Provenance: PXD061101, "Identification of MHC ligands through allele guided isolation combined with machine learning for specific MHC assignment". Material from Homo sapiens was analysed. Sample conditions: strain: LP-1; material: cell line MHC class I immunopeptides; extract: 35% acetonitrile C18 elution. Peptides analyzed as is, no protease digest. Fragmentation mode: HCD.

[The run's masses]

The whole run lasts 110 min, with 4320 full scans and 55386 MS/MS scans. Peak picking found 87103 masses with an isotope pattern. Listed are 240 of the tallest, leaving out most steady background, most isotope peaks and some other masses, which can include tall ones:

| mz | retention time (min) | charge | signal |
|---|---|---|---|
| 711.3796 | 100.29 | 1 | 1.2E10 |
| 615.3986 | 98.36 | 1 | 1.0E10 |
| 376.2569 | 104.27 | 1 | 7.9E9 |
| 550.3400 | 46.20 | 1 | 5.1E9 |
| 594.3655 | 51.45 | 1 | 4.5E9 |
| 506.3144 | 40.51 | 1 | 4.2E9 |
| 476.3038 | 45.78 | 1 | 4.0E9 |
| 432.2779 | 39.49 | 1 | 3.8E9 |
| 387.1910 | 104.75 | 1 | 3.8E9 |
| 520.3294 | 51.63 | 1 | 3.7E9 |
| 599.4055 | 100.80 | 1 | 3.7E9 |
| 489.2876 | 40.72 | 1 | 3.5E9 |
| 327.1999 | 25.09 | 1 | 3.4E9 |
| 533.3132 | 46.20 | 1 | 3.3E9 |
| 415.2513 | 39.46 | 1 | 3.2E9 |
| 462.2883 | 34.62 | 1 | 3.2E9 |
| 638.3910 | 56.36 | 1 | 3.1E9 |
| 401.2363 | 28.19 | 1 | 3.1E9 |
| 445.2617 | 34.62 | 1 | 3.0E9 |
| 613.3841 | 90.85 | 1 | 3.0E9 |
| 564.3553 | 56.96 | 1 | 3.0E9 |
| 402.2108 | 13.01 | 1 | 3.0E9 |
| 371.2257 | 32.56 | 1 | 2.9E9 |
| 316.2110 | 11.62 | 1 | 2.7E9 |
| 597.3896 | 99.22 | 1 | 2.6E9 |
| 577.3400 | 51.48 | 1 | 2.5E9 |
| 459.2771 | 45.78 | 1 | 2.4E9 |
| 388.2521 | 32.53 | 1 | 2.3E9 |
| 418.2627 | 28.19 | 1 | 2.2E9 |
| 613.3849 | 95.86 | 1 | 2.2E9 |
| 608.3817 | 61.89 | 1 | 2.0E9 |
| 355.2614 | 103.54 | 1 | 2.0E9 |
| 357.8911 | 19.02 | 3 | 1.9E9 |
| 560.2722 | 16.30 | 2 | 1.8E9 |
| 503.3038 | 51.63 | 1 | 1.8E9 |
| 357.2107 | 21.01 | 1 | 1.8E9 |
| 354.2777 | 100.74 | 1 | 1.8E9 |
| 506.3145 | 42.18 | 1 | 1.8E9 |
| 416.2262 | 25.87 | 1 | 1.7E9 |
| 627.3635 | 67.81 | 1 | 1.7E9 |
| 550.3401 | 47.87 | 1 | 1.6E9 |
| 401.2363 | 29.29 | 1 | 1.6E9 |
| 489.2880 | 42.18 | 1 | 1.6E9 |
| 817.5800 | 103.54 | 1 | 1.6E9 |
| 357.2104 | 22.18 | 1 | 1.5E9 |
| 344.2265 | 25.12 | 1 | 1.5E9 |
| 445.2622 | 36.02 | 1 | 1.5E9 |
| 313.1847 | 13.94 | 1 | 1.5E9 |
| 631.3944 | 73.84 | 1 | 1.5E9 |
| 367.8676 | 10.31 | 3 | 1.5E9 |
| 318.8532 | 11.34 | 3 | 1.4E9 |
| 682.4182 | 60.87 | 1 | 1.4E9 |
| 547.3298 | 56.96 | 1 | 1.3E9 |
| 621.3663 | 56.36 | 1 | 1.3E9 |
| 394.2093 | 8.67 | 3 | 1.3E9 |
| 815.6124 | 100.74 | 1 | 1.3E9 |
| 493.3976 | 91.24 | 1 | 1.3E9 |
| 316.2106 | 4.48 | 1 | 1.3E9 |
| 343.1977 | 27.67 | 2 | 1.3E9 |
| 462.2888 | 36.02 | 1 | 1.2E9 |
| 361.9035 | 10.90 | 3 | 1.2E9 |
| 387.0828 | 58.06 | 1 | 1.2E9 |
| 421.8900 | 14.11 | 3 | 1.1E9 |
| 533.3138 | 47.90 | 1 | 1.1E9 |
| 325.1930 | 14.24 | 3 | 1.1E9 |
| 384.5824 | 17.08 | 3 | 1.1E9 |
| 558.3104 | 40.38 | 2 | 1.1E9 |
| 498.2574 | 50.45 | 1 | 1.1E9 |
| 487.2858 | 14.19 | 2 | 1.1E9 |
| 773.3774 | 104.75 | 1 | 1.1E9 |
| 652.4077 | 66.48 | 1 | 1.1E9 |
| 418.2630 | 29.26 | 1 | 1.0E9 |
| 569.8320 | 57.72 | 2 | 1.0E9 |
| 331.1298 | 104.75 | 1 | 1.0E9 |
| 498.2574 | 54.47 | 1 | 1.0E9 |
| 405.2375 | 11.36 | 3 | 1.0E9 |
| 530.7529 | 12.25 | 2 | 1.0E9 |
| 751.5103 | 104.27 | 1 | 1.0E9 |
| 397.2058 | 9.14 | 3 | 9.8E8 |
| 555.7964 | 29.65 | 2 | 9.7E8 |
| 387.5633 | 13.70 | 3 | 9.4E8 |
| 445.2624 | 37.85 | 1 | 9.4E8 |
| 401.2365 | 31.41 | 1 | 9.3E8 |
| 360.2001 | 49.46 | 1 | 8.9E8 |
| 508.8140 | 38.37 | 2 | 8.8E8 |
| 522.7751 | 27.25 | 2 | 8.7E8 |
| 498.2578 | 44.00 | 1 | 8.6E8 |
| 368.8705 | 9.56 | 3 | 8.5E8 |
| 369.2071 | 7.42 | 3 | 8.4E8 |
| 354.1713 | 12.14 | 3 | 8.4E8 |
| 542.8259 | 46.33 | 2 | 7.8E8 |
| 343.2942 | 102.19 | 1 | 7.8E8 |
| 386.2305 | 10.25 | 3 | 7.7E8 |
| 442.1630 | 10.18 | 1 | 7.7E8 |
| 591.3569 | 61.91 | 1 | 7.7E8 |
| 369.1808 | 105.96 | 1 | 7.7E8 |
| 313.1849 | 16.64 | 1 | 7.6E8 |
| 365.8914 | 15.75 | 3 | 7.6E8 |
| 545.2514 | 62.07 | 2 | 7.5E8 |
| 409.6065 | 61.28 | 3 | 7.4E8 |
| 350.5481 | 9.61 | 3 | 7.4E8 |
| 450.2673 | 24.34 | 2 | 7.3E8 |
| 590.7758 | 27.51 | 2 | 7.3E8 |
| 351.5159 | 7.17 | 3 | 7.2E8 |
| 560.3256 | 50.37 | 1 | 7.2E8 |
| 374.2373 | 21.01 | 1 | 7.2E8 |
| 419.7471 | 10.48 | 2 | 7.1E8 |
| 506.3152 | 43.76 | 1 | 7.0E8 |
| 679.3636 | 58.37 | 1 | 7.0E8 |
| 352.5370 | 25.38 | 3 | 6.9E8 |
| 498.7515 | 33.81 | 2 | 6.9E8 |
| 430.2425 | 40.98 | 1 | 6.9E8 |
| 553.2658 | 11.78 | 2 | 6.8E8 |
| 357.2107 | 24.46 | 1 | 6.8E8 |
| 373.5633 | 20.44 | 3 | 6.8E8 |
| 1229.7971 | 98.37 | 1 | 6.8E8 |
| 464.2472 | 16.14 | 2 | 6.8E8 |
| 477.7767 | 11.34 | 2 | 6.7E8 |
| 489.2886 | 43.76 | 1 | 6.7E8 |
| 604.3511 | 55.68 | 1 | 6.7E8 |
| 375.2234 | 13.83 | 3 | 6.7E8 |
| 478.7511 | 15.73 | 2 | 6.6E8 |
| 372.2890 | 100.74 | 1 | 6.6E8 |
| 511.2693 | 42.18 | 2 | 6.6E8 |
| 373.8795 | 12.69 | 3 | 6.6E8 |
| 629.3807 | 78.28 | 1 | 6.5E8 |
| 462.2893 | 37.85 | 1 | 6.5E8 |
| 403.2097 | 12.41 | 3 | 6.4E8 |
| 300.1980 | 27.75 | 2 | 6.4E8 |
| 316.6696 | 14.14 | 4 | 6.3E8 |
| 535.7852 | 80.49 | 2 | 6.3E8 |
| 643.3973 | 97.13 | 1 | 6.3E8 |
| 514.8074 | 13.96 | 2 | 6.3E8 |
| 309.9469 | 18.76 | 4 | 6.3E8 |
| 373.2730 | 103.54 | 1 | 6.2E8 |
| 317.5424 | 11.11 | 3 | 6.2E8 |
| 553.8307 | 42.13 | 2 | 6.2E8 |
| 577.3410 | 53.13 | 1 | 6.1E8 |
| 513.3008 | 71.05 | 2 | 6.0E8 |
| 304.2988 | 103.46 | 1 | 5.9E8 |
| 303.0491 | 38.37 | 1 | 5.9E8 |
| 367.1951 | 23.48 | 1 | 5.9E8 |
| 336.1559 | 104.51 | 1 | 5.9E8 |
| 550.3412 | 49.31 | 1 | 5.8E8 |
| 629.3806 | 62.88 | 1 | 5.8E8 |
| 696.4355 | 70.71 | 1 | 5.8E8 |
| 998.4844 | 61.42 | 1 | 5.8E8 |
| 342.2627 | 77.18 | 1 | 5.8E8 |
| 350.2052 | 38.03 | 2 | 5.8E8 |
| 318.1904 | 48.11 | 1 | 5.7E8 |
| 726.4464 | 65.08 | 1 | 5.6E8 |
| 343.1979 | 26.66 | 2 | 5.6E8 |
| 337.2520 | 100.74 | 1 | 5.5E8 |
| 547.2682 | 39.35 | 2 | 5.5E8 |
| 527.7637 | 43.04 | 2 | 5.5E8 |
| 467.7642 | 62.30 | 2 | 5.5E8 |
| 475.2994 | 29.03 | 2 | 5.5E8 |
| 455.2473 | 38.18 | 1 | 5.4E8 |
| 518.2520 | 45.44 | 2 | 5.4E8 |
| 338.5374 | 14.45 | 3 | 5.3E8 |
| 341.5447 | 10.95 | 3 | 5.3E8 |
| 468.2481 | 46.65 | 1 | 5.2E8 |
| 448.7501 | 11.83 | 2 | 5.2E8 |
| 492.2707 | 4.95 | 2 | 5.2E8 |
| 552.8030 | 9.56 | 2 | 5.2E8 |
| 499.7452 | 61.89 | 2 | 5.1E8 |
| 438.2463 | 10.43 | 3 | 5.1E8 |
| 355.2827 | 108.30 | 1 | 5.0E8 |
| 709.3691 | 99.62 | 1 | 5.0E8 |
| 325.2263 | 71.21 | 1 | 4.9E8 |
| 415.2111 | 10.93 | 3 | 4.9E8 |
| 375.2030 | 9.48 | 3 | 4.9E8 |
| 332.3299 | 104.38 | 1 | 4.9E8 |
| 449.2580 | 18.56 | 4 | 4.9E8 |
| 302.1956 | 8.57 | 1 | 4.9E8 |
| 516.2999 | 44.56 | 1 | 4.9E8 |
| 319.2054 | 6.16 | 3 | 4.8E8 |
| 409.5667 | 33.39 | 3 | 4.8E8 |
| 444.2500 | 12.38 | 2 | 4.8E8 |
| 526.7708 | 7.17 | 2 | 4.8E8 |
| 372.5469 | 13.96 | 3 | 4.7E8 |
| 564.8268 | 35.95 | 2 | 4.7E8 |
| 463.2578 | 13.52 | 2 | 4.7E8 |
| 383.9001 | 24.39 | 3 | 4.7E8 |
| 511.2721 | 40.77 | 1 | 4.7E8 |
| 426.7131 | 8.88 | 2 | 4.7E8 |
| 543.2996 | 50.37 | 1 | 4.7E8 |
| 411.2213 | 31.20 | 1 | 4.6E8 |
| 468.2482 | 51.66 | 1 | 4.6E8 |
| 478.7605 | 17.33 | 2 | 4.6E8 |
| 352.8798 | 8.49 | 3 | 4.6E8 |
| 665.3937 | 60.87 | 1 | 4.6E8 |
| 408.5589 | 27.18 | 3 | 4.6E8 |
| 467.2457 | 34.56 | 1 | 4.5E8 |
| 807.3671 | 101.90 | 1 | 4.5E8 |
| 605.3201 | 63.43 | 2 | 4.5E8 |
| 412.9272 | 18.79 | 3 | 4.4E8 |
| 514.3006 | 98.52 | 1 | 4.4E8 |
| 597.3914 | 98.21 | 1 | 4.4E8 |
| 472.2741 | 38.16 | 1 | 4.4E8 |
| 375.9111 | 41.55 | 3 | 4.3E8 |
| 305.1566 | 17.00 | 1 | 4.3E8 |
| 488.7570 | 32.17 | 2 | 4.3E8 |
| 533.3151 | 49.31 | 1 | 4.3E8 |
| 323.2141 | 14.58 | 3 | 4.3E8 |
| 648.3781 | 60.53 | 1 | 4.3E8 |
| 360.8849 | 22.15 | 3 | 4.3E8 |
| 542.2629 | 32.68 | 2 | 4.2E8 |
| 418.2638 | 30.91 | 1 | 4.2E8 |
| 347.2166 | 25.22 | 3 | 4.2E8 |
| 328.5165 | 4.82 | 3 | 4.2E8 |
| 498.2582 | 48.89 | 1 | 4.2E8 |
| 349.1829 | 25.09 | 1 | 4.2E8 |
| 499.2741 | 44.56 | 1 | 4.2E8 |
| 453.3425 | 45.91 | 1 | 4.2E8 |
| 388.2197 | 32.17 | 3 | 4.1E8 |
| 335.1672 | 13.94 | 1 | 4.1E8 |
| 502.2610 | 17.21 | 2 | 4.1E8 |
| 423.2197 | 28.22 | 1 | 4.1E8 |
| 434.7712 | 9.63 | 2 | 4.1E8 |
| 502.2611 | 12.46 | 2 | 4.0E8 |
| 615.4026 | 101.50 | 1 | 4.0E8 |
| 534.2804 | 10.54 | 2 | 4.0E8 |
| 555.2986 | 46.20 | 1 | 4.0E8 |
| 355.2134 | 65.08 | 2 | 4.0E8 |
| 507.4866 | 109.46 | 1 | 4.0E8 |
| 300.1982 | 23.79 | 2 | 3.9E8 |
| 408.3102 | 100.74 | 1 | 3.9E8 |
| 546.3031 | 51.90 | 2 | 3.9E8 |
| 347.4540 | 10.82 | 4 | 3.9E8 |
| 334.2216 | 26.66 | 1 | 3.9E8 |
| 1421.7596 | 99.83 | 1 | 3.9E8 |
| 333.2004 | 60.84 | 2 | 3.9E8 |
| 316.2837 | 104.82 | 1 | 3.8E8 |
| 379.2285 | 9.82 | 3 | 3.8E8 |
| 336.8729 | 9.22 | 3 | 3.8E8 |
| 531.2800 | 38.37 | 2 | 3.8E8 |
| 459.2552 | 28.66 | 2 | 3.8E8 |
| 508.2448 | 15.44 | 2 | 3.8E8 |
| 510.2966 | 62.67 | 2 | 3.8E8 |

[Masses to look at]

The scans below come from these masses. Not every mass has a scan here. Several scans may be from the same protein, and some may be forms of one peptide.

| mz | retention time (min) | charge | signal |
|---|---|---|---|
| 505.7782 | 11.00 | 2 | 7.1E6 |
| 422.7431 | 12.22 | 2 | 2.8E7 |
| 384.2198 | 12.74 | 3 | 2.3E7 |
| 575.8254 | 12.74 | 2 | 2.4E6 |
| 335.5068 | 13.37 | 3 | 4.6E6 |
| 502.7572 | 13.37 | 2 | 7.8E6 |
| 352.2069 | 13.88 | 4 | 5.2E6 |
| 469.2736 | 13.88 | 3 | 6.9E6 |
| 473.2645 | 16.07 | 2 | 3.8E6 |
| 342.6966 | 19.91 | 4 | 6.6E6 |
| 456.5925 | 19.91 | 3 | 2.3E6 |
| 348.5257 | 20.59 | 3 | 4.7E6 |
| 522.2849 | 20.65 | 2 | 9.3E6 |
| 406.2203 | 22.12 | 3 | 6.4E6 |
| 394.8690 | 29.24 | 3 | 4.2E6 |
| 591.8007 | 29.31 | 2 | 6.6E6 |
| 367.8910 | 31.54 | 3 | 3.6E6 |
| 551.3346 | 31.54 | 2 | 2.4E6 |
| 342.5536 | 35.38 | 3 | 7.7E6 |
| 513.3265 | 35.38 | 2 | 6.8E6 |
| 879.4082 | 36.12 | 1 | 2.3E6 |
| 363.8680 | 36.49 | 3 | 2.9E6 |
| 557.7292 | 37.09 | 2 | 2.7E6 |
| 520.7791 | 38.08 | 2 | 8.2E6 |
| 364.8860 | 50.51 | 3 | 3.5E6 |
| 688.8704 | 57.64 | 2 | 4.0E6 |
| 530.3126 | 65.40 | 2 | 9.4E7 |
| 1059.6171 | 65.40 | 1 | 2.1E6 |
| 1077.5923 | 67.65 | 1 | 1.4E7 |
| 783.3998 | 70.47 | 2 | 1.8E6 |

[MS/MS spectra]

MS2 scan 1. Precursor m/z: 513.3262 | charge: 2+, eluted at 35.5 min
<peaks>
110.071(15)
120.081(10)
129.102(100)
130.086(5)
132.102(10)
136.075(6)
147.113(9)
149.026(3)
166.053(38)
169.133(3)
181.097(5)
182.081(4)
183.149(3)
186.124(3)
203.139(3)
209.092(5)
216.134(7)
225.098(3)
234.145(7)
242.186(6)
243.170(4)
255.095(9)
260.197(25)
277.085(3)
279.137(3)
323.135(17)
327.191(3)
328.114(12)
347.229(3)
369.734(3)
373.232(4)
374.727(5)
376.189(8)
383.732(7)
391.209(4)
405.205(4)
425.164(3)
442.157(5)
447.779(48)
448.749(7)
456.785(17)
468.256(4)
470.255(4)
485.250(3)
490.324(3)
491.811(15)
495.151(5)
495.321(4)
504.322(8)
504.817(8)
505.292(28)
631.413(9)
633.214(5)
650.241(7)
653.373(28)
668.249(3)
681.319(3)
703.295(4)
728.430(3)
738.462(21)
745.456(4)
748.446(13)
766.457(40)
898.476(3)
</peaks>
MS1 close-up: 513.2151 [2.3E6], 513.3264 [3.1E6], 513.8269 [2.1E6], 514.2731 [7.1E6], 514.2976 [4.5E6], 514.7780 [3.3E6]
Interpretation: PVRDGKIKL 95%
Source protein: Lysine-specific demethylase 5B (KDM5B, Q9UGL1)
Ion assignments: 132.10 y1+, 260.20 y2+, 468.26 b4+, 653.37 b6+, 327.19 b6++, 766.46 b7+, 383.73 b7++, 447.78 b8++, 242.19 y2-H2O+, 243.17 y2-NH3+, 748.45 b7-H2O+, 374.73 b7-H2O++, 169.13 a2+, 738.46 a7+, 504.32 precursor-H2O++, 504.82 precursor-NH3++

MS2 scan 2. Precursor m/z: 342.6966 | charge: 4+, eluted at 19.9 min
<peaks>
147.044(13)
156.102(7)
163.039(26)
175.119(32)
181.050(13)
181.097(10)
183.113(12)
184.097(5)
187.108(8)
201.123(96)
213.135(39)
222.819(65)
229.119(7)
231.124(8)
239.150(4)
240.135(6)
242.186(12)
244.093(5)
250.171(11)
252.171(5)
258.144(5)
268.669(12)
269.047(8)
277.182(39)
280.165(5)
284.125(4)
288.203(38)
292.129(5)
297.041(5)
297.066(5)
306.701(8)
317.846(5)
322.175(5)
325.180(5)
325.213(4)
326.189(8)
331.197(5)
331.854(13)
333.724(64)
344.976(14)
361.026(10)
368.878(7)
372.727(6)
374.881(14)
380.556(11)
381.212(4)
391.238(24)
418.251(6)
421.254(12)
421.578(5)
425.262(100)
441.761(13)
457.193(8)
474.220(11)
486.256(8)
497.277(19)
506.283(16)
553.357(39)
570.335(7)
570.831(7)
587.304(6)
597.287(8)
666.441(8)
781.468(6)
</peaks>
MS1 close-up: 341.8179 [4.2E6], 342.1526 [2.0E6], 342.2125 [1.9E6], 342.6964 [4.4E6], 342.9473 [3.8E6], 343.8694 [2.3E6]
Interpretation: DLKETDIKHLR 99%
Source protein: Mitogen-activated protein kinase kinase kinase 12 (MAP3K12, Q12852)
Ion assignments: 175.12 y1+, 288.20 y2+, 425.26 y3+, 213.14 y3++, 553.36 y4+, 277.18 y4++, 666.44 y5+, 333.72 y5++, 222.82 y5+++, 781.47 y6+, 391.24 y6++, 441.76 y7++, 506.28 y8++, 570.34 y9++, 380.56 y9+++, 418.25 y10+++, 229.12 b2+, 486.26 b4+, 587.30 b5+, 268.67 y4-NH3++, 325.21 y5-NH3++, 497.28 y8-H2O++, 201.12 a2+, 240.14 internal KE-H2O, 242.19 internal LK, 258.14 internal KE, 474.22 internal KETD, 570.83 y9++ 13C

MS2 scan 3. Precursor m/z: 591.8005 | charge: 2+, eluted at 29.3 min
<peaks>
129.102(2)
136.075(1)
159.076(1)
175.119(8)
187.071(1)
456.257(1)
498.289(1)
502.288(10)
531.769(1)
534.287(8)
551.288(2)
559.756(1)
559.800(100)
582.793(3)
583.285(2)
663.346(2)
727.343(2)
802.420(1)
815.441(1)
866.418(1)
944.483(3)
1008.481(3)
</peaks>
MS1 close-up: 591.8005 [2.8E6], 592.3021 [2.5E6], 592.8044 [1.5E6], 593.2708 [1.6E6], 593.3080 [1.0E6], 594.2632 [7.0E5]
Interpretation: DALRYM(ox)IER 99%
Source protein: Lysine-specific demethylase 5B (KDM5B, Q9UGL1)
Ion assignments: 175.12 y1+, 727.34 y5+, 534.29 y8++, 187.07 b2+, 456.26 b4+, 1008.48 b8+, 663.35 y5-CH4SO+, 866.42 y6-NH3+, 502.29 y8-CH4SO++, 815.44 b7-CH4SO+, 944.48 b8-CH4SO+, 159.08 a2+, 559.80 precursor-CH4SO++, 582.79 precursor-H2O++, 583.29 precursor-NH3++, 136.08 imm Y

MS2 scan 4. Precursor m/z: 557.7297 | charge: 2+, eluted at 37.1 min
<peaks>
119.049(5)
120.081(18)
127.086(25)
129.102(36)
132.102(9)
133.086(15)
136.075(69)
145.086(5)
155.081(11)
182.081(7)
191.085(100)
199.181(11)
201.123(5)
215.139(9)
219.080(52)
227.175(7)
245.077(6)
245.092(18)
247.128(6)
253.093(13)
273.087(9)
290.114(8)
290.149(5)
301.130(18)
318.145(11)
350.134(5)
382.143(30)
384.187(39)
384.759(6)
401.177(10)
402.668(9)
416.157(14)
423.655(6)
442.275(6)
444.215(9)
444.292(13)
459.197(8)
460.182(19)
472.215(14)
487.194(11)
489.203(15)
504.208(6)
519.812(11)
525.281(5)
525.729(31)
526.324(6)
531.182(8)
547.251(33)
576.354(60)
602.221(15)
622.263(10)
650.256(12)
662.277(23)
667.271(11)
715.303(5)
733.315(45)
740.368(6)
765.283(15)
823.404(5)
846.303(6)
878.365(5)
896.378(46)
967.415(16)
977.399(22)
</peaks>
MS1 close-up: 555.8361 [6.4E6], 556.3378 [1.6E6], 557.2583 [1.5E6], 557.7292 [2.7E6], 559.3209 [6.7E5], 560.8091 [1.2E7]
Interpretation: M(ox)AYADYHDL 99%
Source protein: Lysine--tRNA ligase (KARS1, Q15046)
Ion assignments: 132.10 y1+, 247.13 y2+, 384.19 y3+, 547.25 y4+, 662.28 y5+, 733.32 y6+, 896.38 y7+, 967.42 y8+, 219.08 b2+, 382.14 b3+, 715.30 y6-H2O+, 878.37 y7-H2O+, 155.08 b2-CH4SO+, 318.15 b3-CH4SO+, 504.21 b5-CH4SO+, 667.27 b6-CH4SO+, 191.09 a2+, 525.73 precursor-CH4SO++, 253.09 internal HD, 301.13 internal YH, 350.13 internal YAD, 416.16 internal DYH, 487.19 internal ADYH, 531.18 internal DYHD, 136.08 imm Y

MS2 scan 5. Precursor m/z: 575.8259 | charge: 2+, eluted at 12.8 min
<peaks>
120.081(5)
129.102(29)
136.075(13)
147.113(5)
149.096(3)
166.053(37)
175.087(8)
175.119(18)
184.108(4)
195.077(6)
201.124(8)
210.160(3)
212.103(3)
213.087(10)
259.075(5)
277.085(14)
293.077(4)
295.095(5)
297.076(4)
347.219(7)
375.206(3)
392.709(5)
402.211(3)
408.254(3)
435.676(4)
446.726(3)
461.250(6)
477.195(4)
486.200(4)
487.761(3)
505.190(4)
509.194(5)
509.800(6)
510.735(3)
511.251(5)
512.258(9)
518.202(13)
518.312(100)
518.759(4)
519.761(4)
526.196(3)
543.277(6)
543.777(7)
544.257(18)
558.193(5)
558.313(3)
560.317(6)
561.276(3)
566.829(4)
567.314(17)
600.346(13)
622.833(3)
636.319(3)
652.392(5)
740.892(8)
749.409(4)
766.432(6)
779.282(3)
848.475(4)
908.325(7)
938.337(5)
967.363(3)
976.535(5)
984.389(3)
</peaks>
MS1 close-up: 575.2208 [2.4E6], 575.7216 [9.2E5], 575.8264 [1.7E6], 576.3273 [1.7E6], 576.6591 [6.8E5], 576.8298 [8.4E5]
Interpretation: DIRNHIVQR 99%
Source protein: Zinc finger protein 669 (ZNF669, Q96BR6)
Ion assignments: 175.12 y1+, 652.39 y5+, 766.43 y6+, 518.31 y8++, 636.32 b5+, 749.41 b6+, 375.21 b6++, 848.48 b7+, 976.54 b8+, 509.80 y8-NH3++, 201.12 a2+, 566.83 precursor-H2O++, 567.31 precursor-NH3++

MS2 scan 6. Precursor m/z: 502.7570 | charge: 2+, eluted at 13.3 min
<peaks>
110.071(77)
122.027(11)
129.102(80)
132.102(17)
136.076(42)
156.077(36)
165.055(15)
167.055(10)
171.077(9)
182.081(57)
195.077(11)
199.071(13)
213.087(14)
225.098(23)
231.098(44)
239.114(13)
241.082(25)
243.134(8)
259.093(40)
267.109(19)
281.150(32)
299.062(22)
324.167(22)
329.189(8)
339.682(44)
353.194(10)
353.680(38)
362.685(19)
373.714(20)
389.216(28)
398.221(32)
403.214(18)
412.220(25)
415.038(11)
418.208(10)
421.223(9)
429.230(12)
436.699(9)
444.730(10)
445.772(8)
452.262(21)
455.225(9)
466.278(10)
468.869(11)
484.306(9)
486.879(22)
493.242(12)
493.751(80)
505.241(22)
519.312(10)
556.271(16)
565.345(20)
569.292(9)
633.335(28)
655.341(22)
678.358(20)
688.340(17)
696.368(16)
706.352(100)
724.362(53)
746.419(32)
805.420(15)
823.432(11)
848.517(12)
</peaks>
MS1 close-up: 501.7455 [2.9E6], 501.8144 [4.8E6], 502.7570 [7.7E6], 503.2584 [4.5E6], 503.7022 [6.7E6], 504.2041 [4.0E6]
Interpretation: EELKSHVY 99%
Source protein: Protein unc-13 homolog B (UNC13B, O14795)
Ion assignments: 182.08 y1+, 281.15 y2+, 418.21 y3+, 505.24 y4+, 633.34 y5+, 746.42 y6+, 373.71 y6++, 259.09 b2+, 724.36 b6+, 362.69 b6++, 823.43 b7+, 412.22 b7++, 429.23 y7-H2O++, 241.08 b2-H2O+, 569.29 b5-H2O+, 706.35 b6-H2O+, 353.68 b6-H2O++, 805.42 b7-H2O+, 403.21 b7-H2O++, 231.10 a2+, 696.37 a6+, 493.75 precursor-H2O++, 225.10 internal SH, 243.13 internal EL, 324.17 internal SHV, 353.19 internal KSH, 452.26 internal KSHV, 466.28 internal LKSH, 110.07 imm H, 136.08 imm Y

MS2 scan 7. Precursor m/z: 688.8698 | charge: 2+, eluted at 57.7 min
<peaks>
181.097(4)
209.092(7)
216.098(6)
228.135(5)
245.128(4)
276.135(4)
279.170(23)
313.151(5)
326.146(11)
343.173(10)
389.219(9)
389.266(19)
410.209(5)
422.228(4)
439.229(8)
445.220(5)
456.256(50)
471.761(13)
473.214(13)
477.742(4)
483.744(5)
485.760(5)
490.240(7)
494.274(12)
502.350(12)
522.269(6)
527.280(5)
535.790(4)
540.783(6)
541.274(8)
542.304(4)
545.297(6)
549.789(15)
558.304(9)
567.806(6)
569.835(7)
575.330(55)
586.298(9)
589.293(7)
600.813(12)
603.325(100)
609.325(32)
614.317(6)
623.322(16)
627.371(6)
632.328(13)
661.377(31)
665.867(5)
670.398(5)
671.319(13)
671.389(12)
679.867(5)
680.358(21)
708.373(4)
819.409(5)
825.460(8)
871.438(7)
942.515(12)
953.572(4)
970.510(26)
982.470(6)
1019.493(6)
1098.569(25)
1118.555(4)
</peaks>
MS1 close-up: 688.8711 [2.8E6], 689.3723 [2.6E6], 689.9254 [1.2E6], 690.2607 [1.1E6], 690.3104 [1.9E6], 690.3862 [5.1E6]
Interpretation: (pyro)-QPSQKRYVQFL 99%
Source protein: Tensin-3 (TNS3, Q68CZ2)
Ion assignments: 279.17 y2+, 825.46 y6+, 209.09 b2+, 708.37 b6+, 871.44 b7+, 970.51 b8+, 485.76 b8++, 1098.57 b9+, 549.79 b9++, 623.32 b10++, 389.22 y3-H2O+, 540.78 b9-H2O++, 541.27 b9-NH3++, 614.32 b10-H2O++, 181.10 a2+, 942.52 a8+, 679.87 precursor-H2O++, 680.36 precursor-NH3++, 313.15 internal PSQ

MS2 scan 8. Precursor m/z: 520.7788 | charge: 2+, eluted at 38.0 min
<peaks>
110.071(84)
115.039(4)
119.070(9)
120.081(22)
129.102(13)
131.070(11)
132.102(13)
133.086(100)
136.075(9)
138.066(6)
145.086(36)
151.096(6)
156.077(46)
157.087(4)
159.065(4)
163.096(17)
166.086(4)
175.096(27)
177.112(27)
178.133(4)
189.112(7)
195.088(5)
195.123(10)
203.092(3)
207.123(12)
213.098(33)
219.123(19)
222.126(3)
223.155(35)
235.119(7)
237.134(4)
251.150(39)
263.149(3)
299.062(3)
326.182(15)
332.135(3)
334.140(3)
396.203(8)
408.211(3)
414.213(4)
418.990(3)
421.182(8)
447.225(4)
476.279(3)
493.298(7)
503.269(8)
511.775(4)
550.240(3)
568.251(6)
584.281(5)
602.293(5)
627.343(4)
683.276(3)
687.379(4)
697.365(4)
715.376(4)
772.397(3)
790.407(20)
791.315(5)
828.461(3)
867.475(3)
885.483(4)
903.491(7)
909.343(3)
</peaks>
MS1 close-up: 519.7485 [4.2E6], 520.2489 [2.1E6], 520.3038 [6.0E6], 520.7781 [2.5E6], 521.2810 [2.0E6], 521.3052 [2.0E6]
Interpretation: HLYSTILGH 99%
Source protein: Transmembrane protein 248 (TMEM248, Q9NWD8)
Ion assignments: 156.08 y1+, 213.10 y2+, 326.18 y3+, 627.34 y6+, 790.41 y7+, 903.49 y8+, 251.15 b2+, 414.21 b3+, 602.29 b5+, 715.38 b6+, 828.46 b7+, 885.48 b8+, 138.07 y1-H2O+, 195.09 y2-H2O+, 772.40 y7-H2O+, 396.20 b3-H2O+, 584.28 b5-H2O+, 697.37 b6-H2O+, 867.48 b8-H2O+, 223.16 a2+, 687.38 a6+, 511.78 precursor-H2O++, 110.07 imm H, 136.08 imm Y

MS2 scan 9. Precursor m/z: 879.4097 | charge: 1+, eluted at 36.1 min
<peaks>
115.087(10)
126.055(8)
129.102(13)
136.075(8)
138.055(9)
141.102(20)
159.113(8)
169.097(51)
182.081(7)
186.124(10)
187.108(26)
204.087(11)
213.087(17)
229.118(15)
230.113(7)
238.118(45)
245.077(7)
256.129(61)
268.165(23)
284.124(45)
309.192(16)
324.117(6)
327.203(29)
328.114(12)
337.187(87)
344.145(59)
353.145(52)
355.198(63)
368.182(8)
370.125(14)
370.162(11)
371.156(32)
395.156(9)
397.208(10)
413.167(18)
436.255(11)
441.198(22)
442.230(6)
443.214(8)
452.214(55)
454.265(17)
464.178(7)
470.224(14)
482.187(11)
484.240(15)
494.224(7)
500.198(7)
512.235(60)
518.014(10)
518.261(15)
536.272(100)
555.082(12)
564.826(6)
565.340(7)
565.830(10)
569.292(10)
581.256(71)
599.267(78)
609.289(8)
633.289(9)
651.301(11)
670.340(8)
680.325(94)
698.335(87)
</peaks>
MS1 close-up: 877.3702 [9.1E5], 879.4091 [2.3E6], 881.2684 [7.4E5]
Interpretation: VEDPASVY 99%
Source protein: Serine/threonine-protein kinase RIO2 (RIOK2, Q9BVS4)
Ion assignments: 182.08 y1+, 368.18 y3+, 536.27 y5+, 651.30 y6+, 229.12 b2+, 344.15 b3+, 441.20 b4+, 512.24 b5+, 599.27 b6+, 698.34 b7+, 518.26 y5-H2O+, 633.29 y6-H2O+, 494.22 b5-H2O+, 581.26 b6-H2O+, 680.33 b7-H2O+, 484.24 a5+, 670.34 a7+, 141.10 internal PA-CO, 159.11 internal SV-CO, 169.10 internal PA, 187.11 internal SV, 213.09 internal DP, 238.12 internal PAS-H2O, 245.08 internal ED, 256.13 internal PAS, 284.12 internal DPA, 355.20 internal PASV, 371.16 internal DPAS, 413.17 internal EDPA, 136.08 imm Y

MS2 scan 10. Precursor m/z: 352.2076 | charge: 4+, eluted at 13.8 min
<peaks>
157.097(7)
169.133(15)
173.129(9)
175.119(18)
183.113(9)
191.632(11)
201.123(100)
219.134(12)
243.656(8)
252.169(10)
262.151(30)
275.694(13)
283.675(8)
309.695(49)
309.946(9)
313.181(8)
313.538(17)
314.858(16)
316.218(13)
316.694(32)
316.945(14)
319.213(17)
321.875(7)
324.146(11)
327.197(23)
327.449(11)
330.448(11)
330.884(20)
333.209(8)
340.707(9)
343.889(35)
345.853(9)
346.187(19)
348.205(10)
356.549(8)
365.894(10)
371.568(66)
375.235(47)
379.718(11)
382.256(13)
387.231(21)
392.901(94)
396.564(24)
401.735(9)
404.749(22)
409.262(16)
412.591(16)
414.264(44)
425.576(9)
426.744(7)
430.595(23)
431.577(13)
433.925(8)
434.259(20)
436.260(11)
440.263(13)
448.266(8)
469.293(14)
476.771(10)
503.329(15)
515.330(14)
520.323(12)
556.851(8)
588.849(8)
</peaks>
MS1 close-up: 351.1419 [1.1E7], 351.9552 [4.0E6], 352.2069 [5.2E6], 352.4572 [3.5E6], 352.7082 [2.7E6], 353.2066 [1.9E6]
Interpretation: SPRKPVAKWHSL 90%
Source protein: Synaptotagmin-11 (SYT11, Q9BT88)
Ion assignments: 219.13 y2+, 313.18 y8+++, 440.26 y11+++, 330.45 y11++++, 469.29 b4+, 283.68 b5++, 333.21 b6++, 396.56 b10+++, 425.58 b11+++, 201.12 y2-H2O+, 157.10 a2+

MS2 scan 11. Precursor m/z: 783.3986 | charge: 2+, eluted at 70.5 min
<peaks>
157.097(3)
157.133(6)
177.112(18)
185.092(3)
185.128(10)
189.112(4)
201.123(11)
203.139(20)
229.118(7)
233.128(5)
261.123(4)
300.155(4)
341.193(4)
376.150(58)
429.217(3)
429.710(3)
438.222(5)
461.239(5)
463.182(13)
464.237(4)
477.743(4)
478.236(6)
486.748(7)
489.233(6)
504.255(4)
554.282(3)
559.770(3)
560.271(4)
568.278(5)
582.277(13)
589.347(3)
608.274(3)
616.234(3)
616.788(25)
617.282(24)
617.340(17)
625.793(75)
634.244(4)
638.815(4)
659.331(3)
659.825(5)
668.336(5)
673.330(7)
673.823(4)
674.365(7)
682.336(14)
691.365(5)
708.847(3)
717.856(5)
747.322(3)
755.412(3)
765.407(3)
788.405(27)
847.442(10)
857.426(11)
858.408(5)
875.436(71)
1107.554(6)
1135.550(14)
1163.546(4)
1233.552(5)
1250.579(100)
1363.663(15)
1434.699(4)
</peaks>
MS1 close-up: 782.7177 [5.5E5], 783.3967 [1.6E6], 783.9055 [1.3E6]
Interpretation: SPRYLGNSPYDIAL 99%
Source protein: Testisin (PRSS21, Q9Y6M0)
Ion assignments: 203.14 y2+, 691.37 y6+, 185.09 b2+, 341.19 b3+, 504.26 b4+, 617.34 b5+, 674.37 b6+, 788.41 b7+, 875.44 b8+, 438.22 b8++, 486.75 b9++, 1135.55 b10+, 568.28 b10++, 1250.58 b11+, 625.79 b11++, 1363.66 b12+, 682.34 b12++, 1434.70 b13+, 717.86 b13++, 185.13 y2-H2O+, 857.43 b8-H2O+, 858.41 b8-NH3+, 429.22 b8-H2O++, 429.71 b8-NH3++, 477.74 b9-H2O++, 478.24 b9-NH3++, 559.77 b10-NH3++, 1233.55 b11-NH3+, 616.79 b11-H2O++, 617.28 b11-NH3++, 673.33 b12-H2O++, 673.82 b12-NH3++, 708.85 b13-H2O++, 157.10 a2+, 589.35 a5+, 847.44 a8+, 1107.55 a10+, 201.12 internal DI-CO, 229.12 internal DI, 233.13 internal PY-CO, 261.12 internal PY, 300.16 internal DIA, 376.15 internal PYD, 463.18 internal SPYD, 489.23 internal PYDI, 560.27 internal PYDIA

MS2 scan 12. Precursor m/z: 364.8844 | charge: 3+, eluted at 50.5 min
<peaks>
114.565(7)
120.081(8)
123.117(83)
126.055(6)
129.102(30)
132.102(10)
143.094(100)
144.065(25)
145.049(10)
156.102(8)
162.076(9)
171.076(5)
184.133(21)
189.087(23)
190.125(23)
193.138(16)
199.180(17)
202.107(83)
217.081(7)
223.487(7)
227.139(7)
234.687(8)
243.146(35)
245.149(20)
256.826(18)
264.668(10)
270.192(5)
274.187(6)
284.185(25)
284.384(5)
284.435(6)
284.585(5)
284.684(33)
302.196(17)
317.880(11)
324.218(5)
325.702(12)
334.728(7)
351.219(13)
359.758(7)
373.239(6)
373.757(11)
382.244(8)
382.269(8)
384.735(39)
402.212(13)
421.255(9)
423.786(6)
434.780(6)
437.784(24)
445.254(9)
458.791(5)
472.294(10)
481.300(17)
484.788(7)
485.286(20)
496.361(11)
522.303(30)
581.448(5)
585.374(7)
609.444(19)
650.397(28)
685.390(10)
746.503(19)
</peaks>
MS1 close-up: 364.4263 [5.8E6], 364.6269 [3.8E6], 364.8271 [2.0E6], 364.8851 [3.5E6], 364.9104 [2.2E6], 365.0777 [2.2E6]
Interpretation: DTLIKTFVR 90%
Source protein: Protein unc-13 homolog B (UNC13B, O14795)
Ion assignments: 274.19 y2+, 421.26 y3+, 522.30 y4+, 650.40 y5+, 325.70 y5++, 382.24 y6++, 217.08 b2+, 373.24 y6-H2O++, 189.09 a2+, 120.08 imm F

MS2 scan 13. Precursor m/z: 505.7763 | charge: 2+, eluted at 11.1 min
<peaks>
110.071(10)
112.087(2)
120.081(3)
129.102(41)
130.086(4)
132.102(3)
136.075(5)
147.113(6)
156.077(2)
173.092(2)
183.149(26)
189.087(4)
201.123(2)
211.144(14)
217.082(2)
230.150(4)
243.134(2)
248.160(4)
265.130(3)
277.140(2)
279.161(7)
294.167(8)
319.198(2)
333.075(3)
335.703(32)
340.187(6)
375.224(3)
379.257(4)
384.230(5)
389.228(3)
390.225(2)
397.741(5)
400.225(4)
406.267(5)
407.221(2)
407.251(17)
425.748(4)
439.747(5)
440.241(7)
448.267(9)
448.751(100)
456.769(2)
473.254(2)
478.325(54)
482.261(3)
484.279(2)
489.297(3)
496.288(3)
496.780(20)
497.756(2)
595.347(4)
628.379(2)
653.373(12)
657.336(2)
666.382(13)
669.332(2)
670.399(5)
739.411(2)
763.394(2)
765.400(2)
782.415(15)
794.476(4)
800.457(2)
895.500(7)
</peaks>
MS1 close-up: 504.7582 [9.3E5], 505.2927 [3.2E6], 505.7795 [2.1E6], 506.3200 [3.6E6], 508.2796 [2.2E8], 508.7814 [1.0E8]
Interpretation: DTKALYATK 90%
Source protein: Serine/threonine-protein kinase LATS1 (LATS1, O95835)
Ion assignments: 147.11 y1+, 248.16 y2+, 319.20 y3+, 482.26 y4+, 595.35 y5+, 666.38 y6+, 794.48 y7+, 397.74 y7++, 448.27 y8++, 217.08 b2+, 763.39 b7+, 129.10 y1-H2O+, 130.09 y1-NH3+, 230.15 y2-H2O+, 389.23 y7-NH3++, 189.09 a2+, 496.78 precursor-H2O++, 136.08 imm Y

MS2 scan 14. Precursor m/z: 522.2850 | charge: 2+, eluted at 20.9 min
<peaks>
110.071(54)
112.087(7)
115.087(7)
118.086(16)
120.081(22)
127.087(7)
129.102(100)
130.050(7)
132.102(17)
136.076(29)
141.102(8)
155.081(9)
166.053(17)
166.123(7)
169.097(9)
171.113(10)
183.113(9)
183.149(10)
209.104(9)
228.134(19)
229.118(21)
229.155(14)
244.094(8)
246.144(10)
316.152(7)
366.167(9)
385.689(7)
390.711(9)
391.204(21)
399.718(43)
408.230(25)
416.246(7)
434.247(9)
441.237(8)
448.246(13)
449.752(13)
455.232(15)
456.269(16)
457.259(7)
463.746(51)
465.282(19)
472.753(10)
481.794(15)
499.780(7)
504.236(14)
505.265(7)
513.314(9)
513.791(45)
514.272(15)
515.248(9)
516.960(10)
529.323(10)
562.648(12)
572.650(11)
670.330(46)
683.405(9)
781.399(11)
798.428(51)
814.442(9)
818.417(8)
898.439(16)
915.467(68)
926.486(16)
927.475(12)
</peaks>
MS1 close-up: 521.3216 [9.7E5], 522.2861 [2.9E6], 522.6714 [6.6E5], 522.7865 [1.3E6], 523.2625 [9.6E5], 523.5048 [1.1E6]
Interpretation: KPRFPGDQV 99%
Source protein: Tensin-3 (TNS3, Q68CZ2)
Ion assignments: 118.09 y1+, 246.14 y2+, 515.25 y5+, 818.42 y7+, 915.47 y8+, 529.32 b4+, 683.41 b6+, 798.43 b7+, 399.72 b7++, 926.49 b8+, 463.75 b8++, 228.13 y2-H2O+, 229.12 y2-NH3+, 898.44 y8-NH3+, 781.40 b7-NH3+, 390.71 b7-H2O++, 391.20 b7-NH3++, 455.23 b8-NH3++, 670.33 internal PRFPGD, 112.09 imm R-NH3, 120.08 imm F

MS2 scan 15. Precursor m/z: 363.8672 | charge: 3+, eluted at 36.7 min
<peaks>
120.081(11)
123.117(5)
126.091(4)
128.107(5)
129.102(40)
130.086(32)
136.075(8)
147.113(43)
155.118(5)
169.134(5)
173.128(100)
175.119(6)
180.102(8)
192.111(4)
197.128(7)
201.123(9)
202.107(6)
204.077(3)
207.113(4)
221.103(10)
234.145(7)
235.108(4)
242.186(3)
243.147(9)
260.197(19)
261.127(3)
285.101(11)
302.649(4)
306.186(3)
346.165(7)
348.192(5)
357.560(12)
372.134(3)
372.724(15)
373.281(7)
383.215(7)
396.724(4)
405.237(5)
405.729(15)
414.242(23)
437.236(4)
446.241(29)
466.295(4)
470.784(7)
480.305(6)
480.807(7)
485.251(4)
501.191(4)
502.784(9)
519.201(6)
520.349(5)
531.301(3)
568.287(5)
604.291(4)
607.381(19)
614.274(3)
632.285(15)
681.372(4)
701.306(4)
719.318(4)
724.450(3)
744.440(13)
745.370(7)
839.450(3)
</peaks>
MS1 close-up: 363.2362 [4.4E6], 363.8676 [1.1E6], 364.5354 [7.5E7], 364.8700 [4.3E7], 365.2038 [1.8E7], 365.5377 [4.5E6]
Interpretation: M(ox)LYGLIHAR 65%
Source protein: Casein kinase II subunit beta (CSNK2B, P67870), if the peptide is right
Ion assignments: 175.12 y1+, 383.22 y3+, 192.11 y3++, 261.13 b2+, 197.13 b2-CH4SO+, 136.08 imm Y
Looks chimeric with: SLM(ox)HSFILK, 3+, precursor 364.53. Ions: 147.11 y1+, 201.12 b2+, 260.20 y2+, 373.28 y3+, 520.35 y4+, 607.38 y5+, 719.32 b6+, 744.44 y6+

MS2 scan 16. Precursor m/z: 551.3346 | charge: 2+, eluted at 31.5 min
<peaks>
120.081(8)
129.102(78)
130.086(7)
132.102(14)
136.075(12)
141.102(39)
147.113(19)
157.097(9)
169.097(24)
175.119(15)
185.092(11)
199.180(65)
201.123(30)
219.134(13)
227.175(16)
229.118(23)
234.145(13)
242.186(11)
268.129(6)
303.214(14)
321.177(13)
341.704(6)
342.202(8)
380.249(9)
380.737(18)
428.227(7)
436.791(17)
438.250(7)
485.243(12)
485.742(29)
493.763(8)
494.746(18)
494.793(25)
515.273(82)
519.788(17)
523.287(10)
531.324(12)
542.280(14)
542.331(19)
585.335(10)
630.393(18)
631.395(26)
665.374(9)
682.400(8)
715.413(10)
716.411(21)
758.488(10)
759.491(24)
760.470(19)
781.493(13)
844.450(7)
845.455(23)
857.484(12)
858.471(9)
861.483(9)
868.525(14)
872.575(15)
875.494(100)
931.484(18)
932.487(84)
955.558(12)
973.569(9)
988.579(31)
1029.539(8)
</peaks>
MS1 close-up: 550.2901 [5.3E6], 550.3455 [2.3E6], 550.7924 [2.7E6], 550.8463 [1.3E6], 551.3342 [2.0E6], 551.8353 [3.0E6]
Interpretation: IIDGRILSSK 99%
Source protein: Tensin-3 (TNS3, Q68CZ2)
Ion assignments: 147.11 y1+, 234.15 y2+, 321.18 y3+, 760.47 y7+, 380.74 y7++, 875.49 y8+, 438.25 y8++, 988.58 y9+, 494.79 y9++, 227.18 b2+, 342.20 b3+, 781.49 b7+, 868.53 b8+, 955.56 b9+, 129.10 y1-H2O+, 130.09 y1-NH3+, 857.48 y8-H2O+, 858.47 y8-NH3+, 199.18 a2+, 542.33 precursor-H2O++

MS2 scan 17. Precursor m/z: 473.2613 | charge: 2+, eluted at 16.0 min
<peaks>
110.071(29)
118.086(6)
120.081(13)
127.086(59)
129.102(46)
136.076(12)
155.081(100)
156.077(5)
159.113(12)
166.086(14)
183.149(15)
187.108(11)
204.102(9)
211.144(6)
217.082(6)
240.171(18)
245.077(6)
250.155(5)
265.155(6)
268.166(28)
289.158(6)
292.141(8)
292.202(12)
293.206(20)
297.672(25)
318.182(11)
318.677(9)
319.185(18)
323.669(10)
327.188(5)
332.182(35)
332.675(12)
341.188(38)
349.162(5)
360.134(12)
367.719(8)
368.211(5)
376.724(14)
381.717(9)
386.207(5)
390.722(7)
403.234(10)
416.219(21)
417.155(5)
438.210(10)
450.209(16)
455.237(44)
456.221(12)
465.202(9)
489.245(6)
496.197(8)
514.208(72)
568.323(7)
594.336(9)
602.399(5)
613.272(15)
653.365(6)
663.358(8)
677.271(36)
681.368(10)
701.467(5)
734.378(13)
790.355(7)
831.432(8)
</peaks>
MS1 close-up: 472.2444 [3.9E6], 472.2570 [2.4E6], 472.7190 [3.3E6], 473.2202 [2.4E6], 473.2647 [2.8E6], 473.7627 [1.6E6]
Interpretation: KGHSLASVF 50% or KQTVHSVF 10%
The fragments do not clearly separate these candidates.
Ion assignments, taking the likeliest candidate: 166.09 y1+, 265.16 y2+, 594.34 b6+, 297.67 b6++, 681.37 b7+, 341.19 b7++, 390.72 b8++, 289.16 b6-NH3++, 663.36 b7-H2O+, 332.18 b7-H2O++, 332.68 b7-NH3++, 381.72 b8-H2O++, 110.07 imm H, 120.08 imm F

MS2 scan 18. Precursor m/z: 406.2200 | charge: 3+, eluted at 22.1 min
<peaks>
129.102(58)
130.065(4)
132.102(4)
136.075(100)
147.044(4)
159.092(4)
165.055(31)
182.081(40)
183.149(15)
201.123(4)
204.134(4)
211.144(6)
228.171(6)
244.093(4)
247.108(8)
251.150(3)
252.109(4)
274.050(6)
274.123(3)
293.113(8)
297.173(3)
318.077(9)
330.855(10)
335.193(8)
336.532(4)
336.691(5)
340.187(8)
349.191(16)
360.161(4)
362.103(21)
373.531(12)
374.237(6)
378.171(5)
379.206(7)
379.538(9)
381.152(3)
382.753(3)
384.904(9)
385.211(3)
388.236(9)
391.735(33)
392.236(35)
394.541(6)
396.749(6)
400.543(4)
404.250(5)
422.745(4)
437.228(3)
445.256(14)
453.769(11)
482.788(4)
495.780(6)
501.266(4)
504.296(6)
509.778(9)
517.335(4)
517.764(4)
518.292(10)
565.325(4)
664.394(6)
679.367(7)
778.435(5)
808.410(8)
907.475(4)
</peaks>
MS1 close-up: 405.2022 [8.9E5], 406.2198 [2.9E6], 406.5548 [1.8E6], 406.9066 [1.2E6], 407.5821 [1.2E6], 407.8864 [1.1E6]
Interpretation: KVKWLHNEY 98%
Source protein: Protein unc-13 homolog B (UNC13B, O14795)
Ion assignments: 182.08 y1+, 228.17 b2+, 396.75 b6++, 453.77 b7++, 518.29 b8++, 293.11 y2-H2O+, 211.14 b2-NH3+, 388.24 b6-NH3++, 445.26 b7-NH3++, 509.78 b8-NH3++, 400.54 precursor-NH3+++, 381.15 internal HNE, 437.23 internal WLH, 565.33 internal KWLH, 136.08 imm Y, 159.09 imm W

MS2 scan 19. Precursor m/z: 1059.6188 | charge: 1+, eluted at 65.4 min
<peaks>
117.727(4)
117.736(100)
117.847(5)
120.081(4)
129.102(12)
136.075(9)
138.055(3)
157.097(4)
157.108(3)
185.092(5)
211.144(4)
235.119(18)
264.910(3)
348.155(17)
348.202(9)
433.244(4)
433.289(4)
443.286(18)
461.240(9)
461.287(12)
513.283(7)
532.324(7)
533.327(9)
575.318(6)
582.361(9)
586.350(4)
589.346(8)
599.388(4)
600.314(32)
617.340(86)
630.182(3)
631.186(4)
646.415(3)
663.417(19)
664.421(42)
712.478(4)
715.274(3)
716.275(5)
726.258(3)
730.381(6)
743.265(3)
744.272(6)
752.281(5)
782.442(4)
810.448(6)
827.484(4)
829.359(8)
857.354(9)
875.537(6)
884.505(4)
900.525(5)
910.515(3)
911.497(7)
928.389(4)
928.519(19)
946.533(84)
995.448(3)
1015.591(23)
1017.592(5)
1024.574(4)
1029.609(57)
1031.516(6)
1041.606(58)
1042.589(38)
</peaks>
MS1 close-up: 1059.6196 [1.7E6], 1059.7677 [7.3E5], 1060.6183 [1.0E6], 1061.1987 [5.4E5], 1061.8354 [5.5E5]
Interpretation: SPYLRPLTL 99%
Source protein: Uridine diphosphate glucose pyrophosphatase NUDT14 (NUDT14, O95848)
Ion assignments: 443.29 y4+, 599.39 y5+, 712.48 y6+, 875.54 y7+, 185.09 b2+, 348.16 b3+, 461.24 b4+, 617.34 b5+, 827.48 b7+, 928.52 b8+, 582.36 y5-NH3+, 600.31 b5-NH3+, 810.45 b7-NH3+, 910.52 b8-H2O+, 911.50 b8-NH3+, 157.10 a2+, 433.24 a4+, 589.35 a5+, 900.53 a8+, 1041.61 precursor-H2O+, 1042.59 precursor-NH3+, 136.08 imm Y

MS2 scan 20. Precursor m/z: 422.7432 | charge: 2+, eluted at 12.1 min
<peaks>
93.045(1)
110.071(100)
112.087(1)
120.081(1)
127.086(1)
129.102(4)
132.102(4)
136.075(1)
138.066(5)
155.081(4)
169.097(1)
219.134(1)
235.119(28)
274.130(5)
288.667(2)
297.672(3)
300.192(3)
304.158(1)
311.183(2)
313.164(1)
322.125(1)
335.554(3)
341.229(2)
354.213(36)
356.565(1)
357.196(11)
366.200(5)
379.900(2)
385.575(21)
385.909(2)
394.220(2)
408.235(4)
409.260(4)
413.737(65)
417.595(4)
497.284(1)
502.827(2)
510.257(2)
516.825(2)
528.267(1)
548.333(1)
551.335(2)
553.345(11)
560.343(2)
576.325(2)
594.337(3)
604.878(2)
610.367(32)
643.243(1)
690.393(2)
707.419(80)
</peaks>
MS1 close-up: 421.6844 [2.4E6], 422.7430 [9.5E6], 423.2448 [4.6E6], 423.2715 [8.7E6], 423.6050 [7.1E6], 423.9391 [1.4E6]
Interpretation: HPGPRPAL 99%
Source protein: Lysine-specific demethylase 5B (KDM5B, Q9UGL1)
Ion assignments: 132.10 y1+, 300.19 y3+, 553.35 y5+, 610.37 y6+, 707.42 y7+, 354.21 y7++, 235.12 b2+, 357.20 b7++, 690.39 y7-NH3+, 274.13 b3-H2O+, 528.27 b5-NH3+, 313.16 b6-NH3++, 413.74 precursor-H2O++, 127.09 internal PG-CO, 155.08 internal PG, 169.10 internal PA, 311.18 internal GPR, 408.24 internal PGPR, 576.33 internal PGPRPA, 110.07 imm H, 112.09 imm R-NH3

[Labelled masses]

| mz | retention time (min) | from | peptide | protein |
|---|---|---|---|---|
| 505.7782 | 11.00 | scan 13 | DTKALYATK | LATS1 |
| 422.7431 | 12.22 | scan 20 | HPGPRPAL | KDM5B |
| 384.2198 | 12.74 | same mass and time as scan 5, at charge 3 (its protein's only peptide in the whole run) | DIRNHIVQR | ZNF669 (rests on one peptide) |
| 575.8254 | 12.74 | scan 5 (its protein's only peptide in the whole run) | DIRNHIVQR | ZNF669 (rests on one peptide) |
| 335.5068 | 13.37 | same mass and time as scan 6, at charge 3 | EELKSHVY | UNC13B |
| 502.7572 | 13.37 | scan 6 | EELKSHVY | UNC13B |
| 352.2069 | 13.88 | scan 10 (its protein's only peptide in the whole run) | SPRKPVAKWHSL | SYT11 (rests on one peptide) |
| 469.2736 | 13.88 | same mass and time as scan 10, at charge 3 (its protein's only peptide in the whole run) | SPRKPVAKWHSL | SYT11 (rests on one peptide) |
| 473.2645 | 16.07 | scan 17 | KGHSLASVF (only a guess) | - |
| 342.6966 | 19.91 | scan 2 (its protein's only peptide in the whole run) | DLKETDIKHLR | MAP3K12 (rests on one peptide) |
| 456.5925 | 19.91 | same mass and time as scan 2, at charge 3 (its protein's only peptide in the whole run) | DLKETDIKHLR | MAP3K12 (rests on one peptide) |
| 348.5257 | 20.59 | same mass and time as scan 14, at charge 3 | KPRFPGDQV | TNS3 |
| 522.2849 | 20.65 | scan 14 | KPRFPGDQV | TNS3 |
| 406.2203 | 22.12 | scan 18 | KVKWLHNEY | UNC13B |
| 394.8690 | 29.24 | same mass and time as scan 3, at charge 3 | DALRYM(ox)IER | KDM5B |
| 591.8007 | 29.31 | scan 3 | DALRYM(ox)IER | KDM5B |
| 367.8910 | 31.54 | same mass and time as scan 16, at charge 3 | IIDGRILSSK | TNS3 |
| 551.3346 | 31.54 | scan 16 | IIDGRILSSK | TNS3 |
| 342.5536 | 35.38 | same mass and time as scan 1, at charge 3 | PVRDGKIKL | KDM5B |
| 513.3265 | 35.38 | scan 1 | PVRDGKIKL | KDM5B |
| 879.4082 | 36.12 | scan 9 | VEDPASVY | RIOK2 |
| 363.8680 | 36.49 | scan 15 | M(ox)LYGLIHAR (uncertain) | CSNK2B, if the peptide is right |
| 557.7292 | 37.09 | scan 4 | M(ox)AYADYHDL | KARS1 |
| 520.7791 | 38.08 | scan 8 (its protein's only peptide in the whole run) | HLYSTILGH | TMEM248 (rests on one peptide) |
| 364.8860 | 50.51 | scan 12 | DTLIKTFVR | UNC13B |
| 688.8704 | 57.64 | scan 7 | (pyro)-QPSQKRYVQFL | TNS3 |
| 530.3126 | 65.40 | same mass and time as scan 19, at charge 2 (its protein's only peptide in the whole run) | SPYLRPLTL | NUDT14 (rests on one peptide) |
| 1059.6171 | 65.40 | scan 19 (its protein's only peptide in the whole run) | SPYLRPLTL | NUDT14 (rests on one peptide) |
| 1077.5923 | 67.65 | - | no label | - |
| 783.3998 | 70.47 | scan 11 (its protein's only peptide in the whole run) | SPRYLGNSPYDIAL | PRSS21 (rests on one peptide) |

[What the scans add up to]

- Scans 1, 3 and 20: 3 peptides of Lysine-specific demethylase 5B (KDM5B, Q9UGL1). These scans cover residues 8-15, 439-447 and 1250-1258 of its 1544 residues.
- Scans 6, 12 and 18: 3 peptides of Protein unc-13 homolog B (UNC13B, O14795). These scans cover residues 454-461, 1039-1047 and 1399-1407 of its 1591 residues.
- Scans 7, 14 and 16: 3 peptides of Tensin-3 (TNS3, Q68CZ2). These scans cover residues 153-163, 666-674 and 829-838 of its 1445 residues.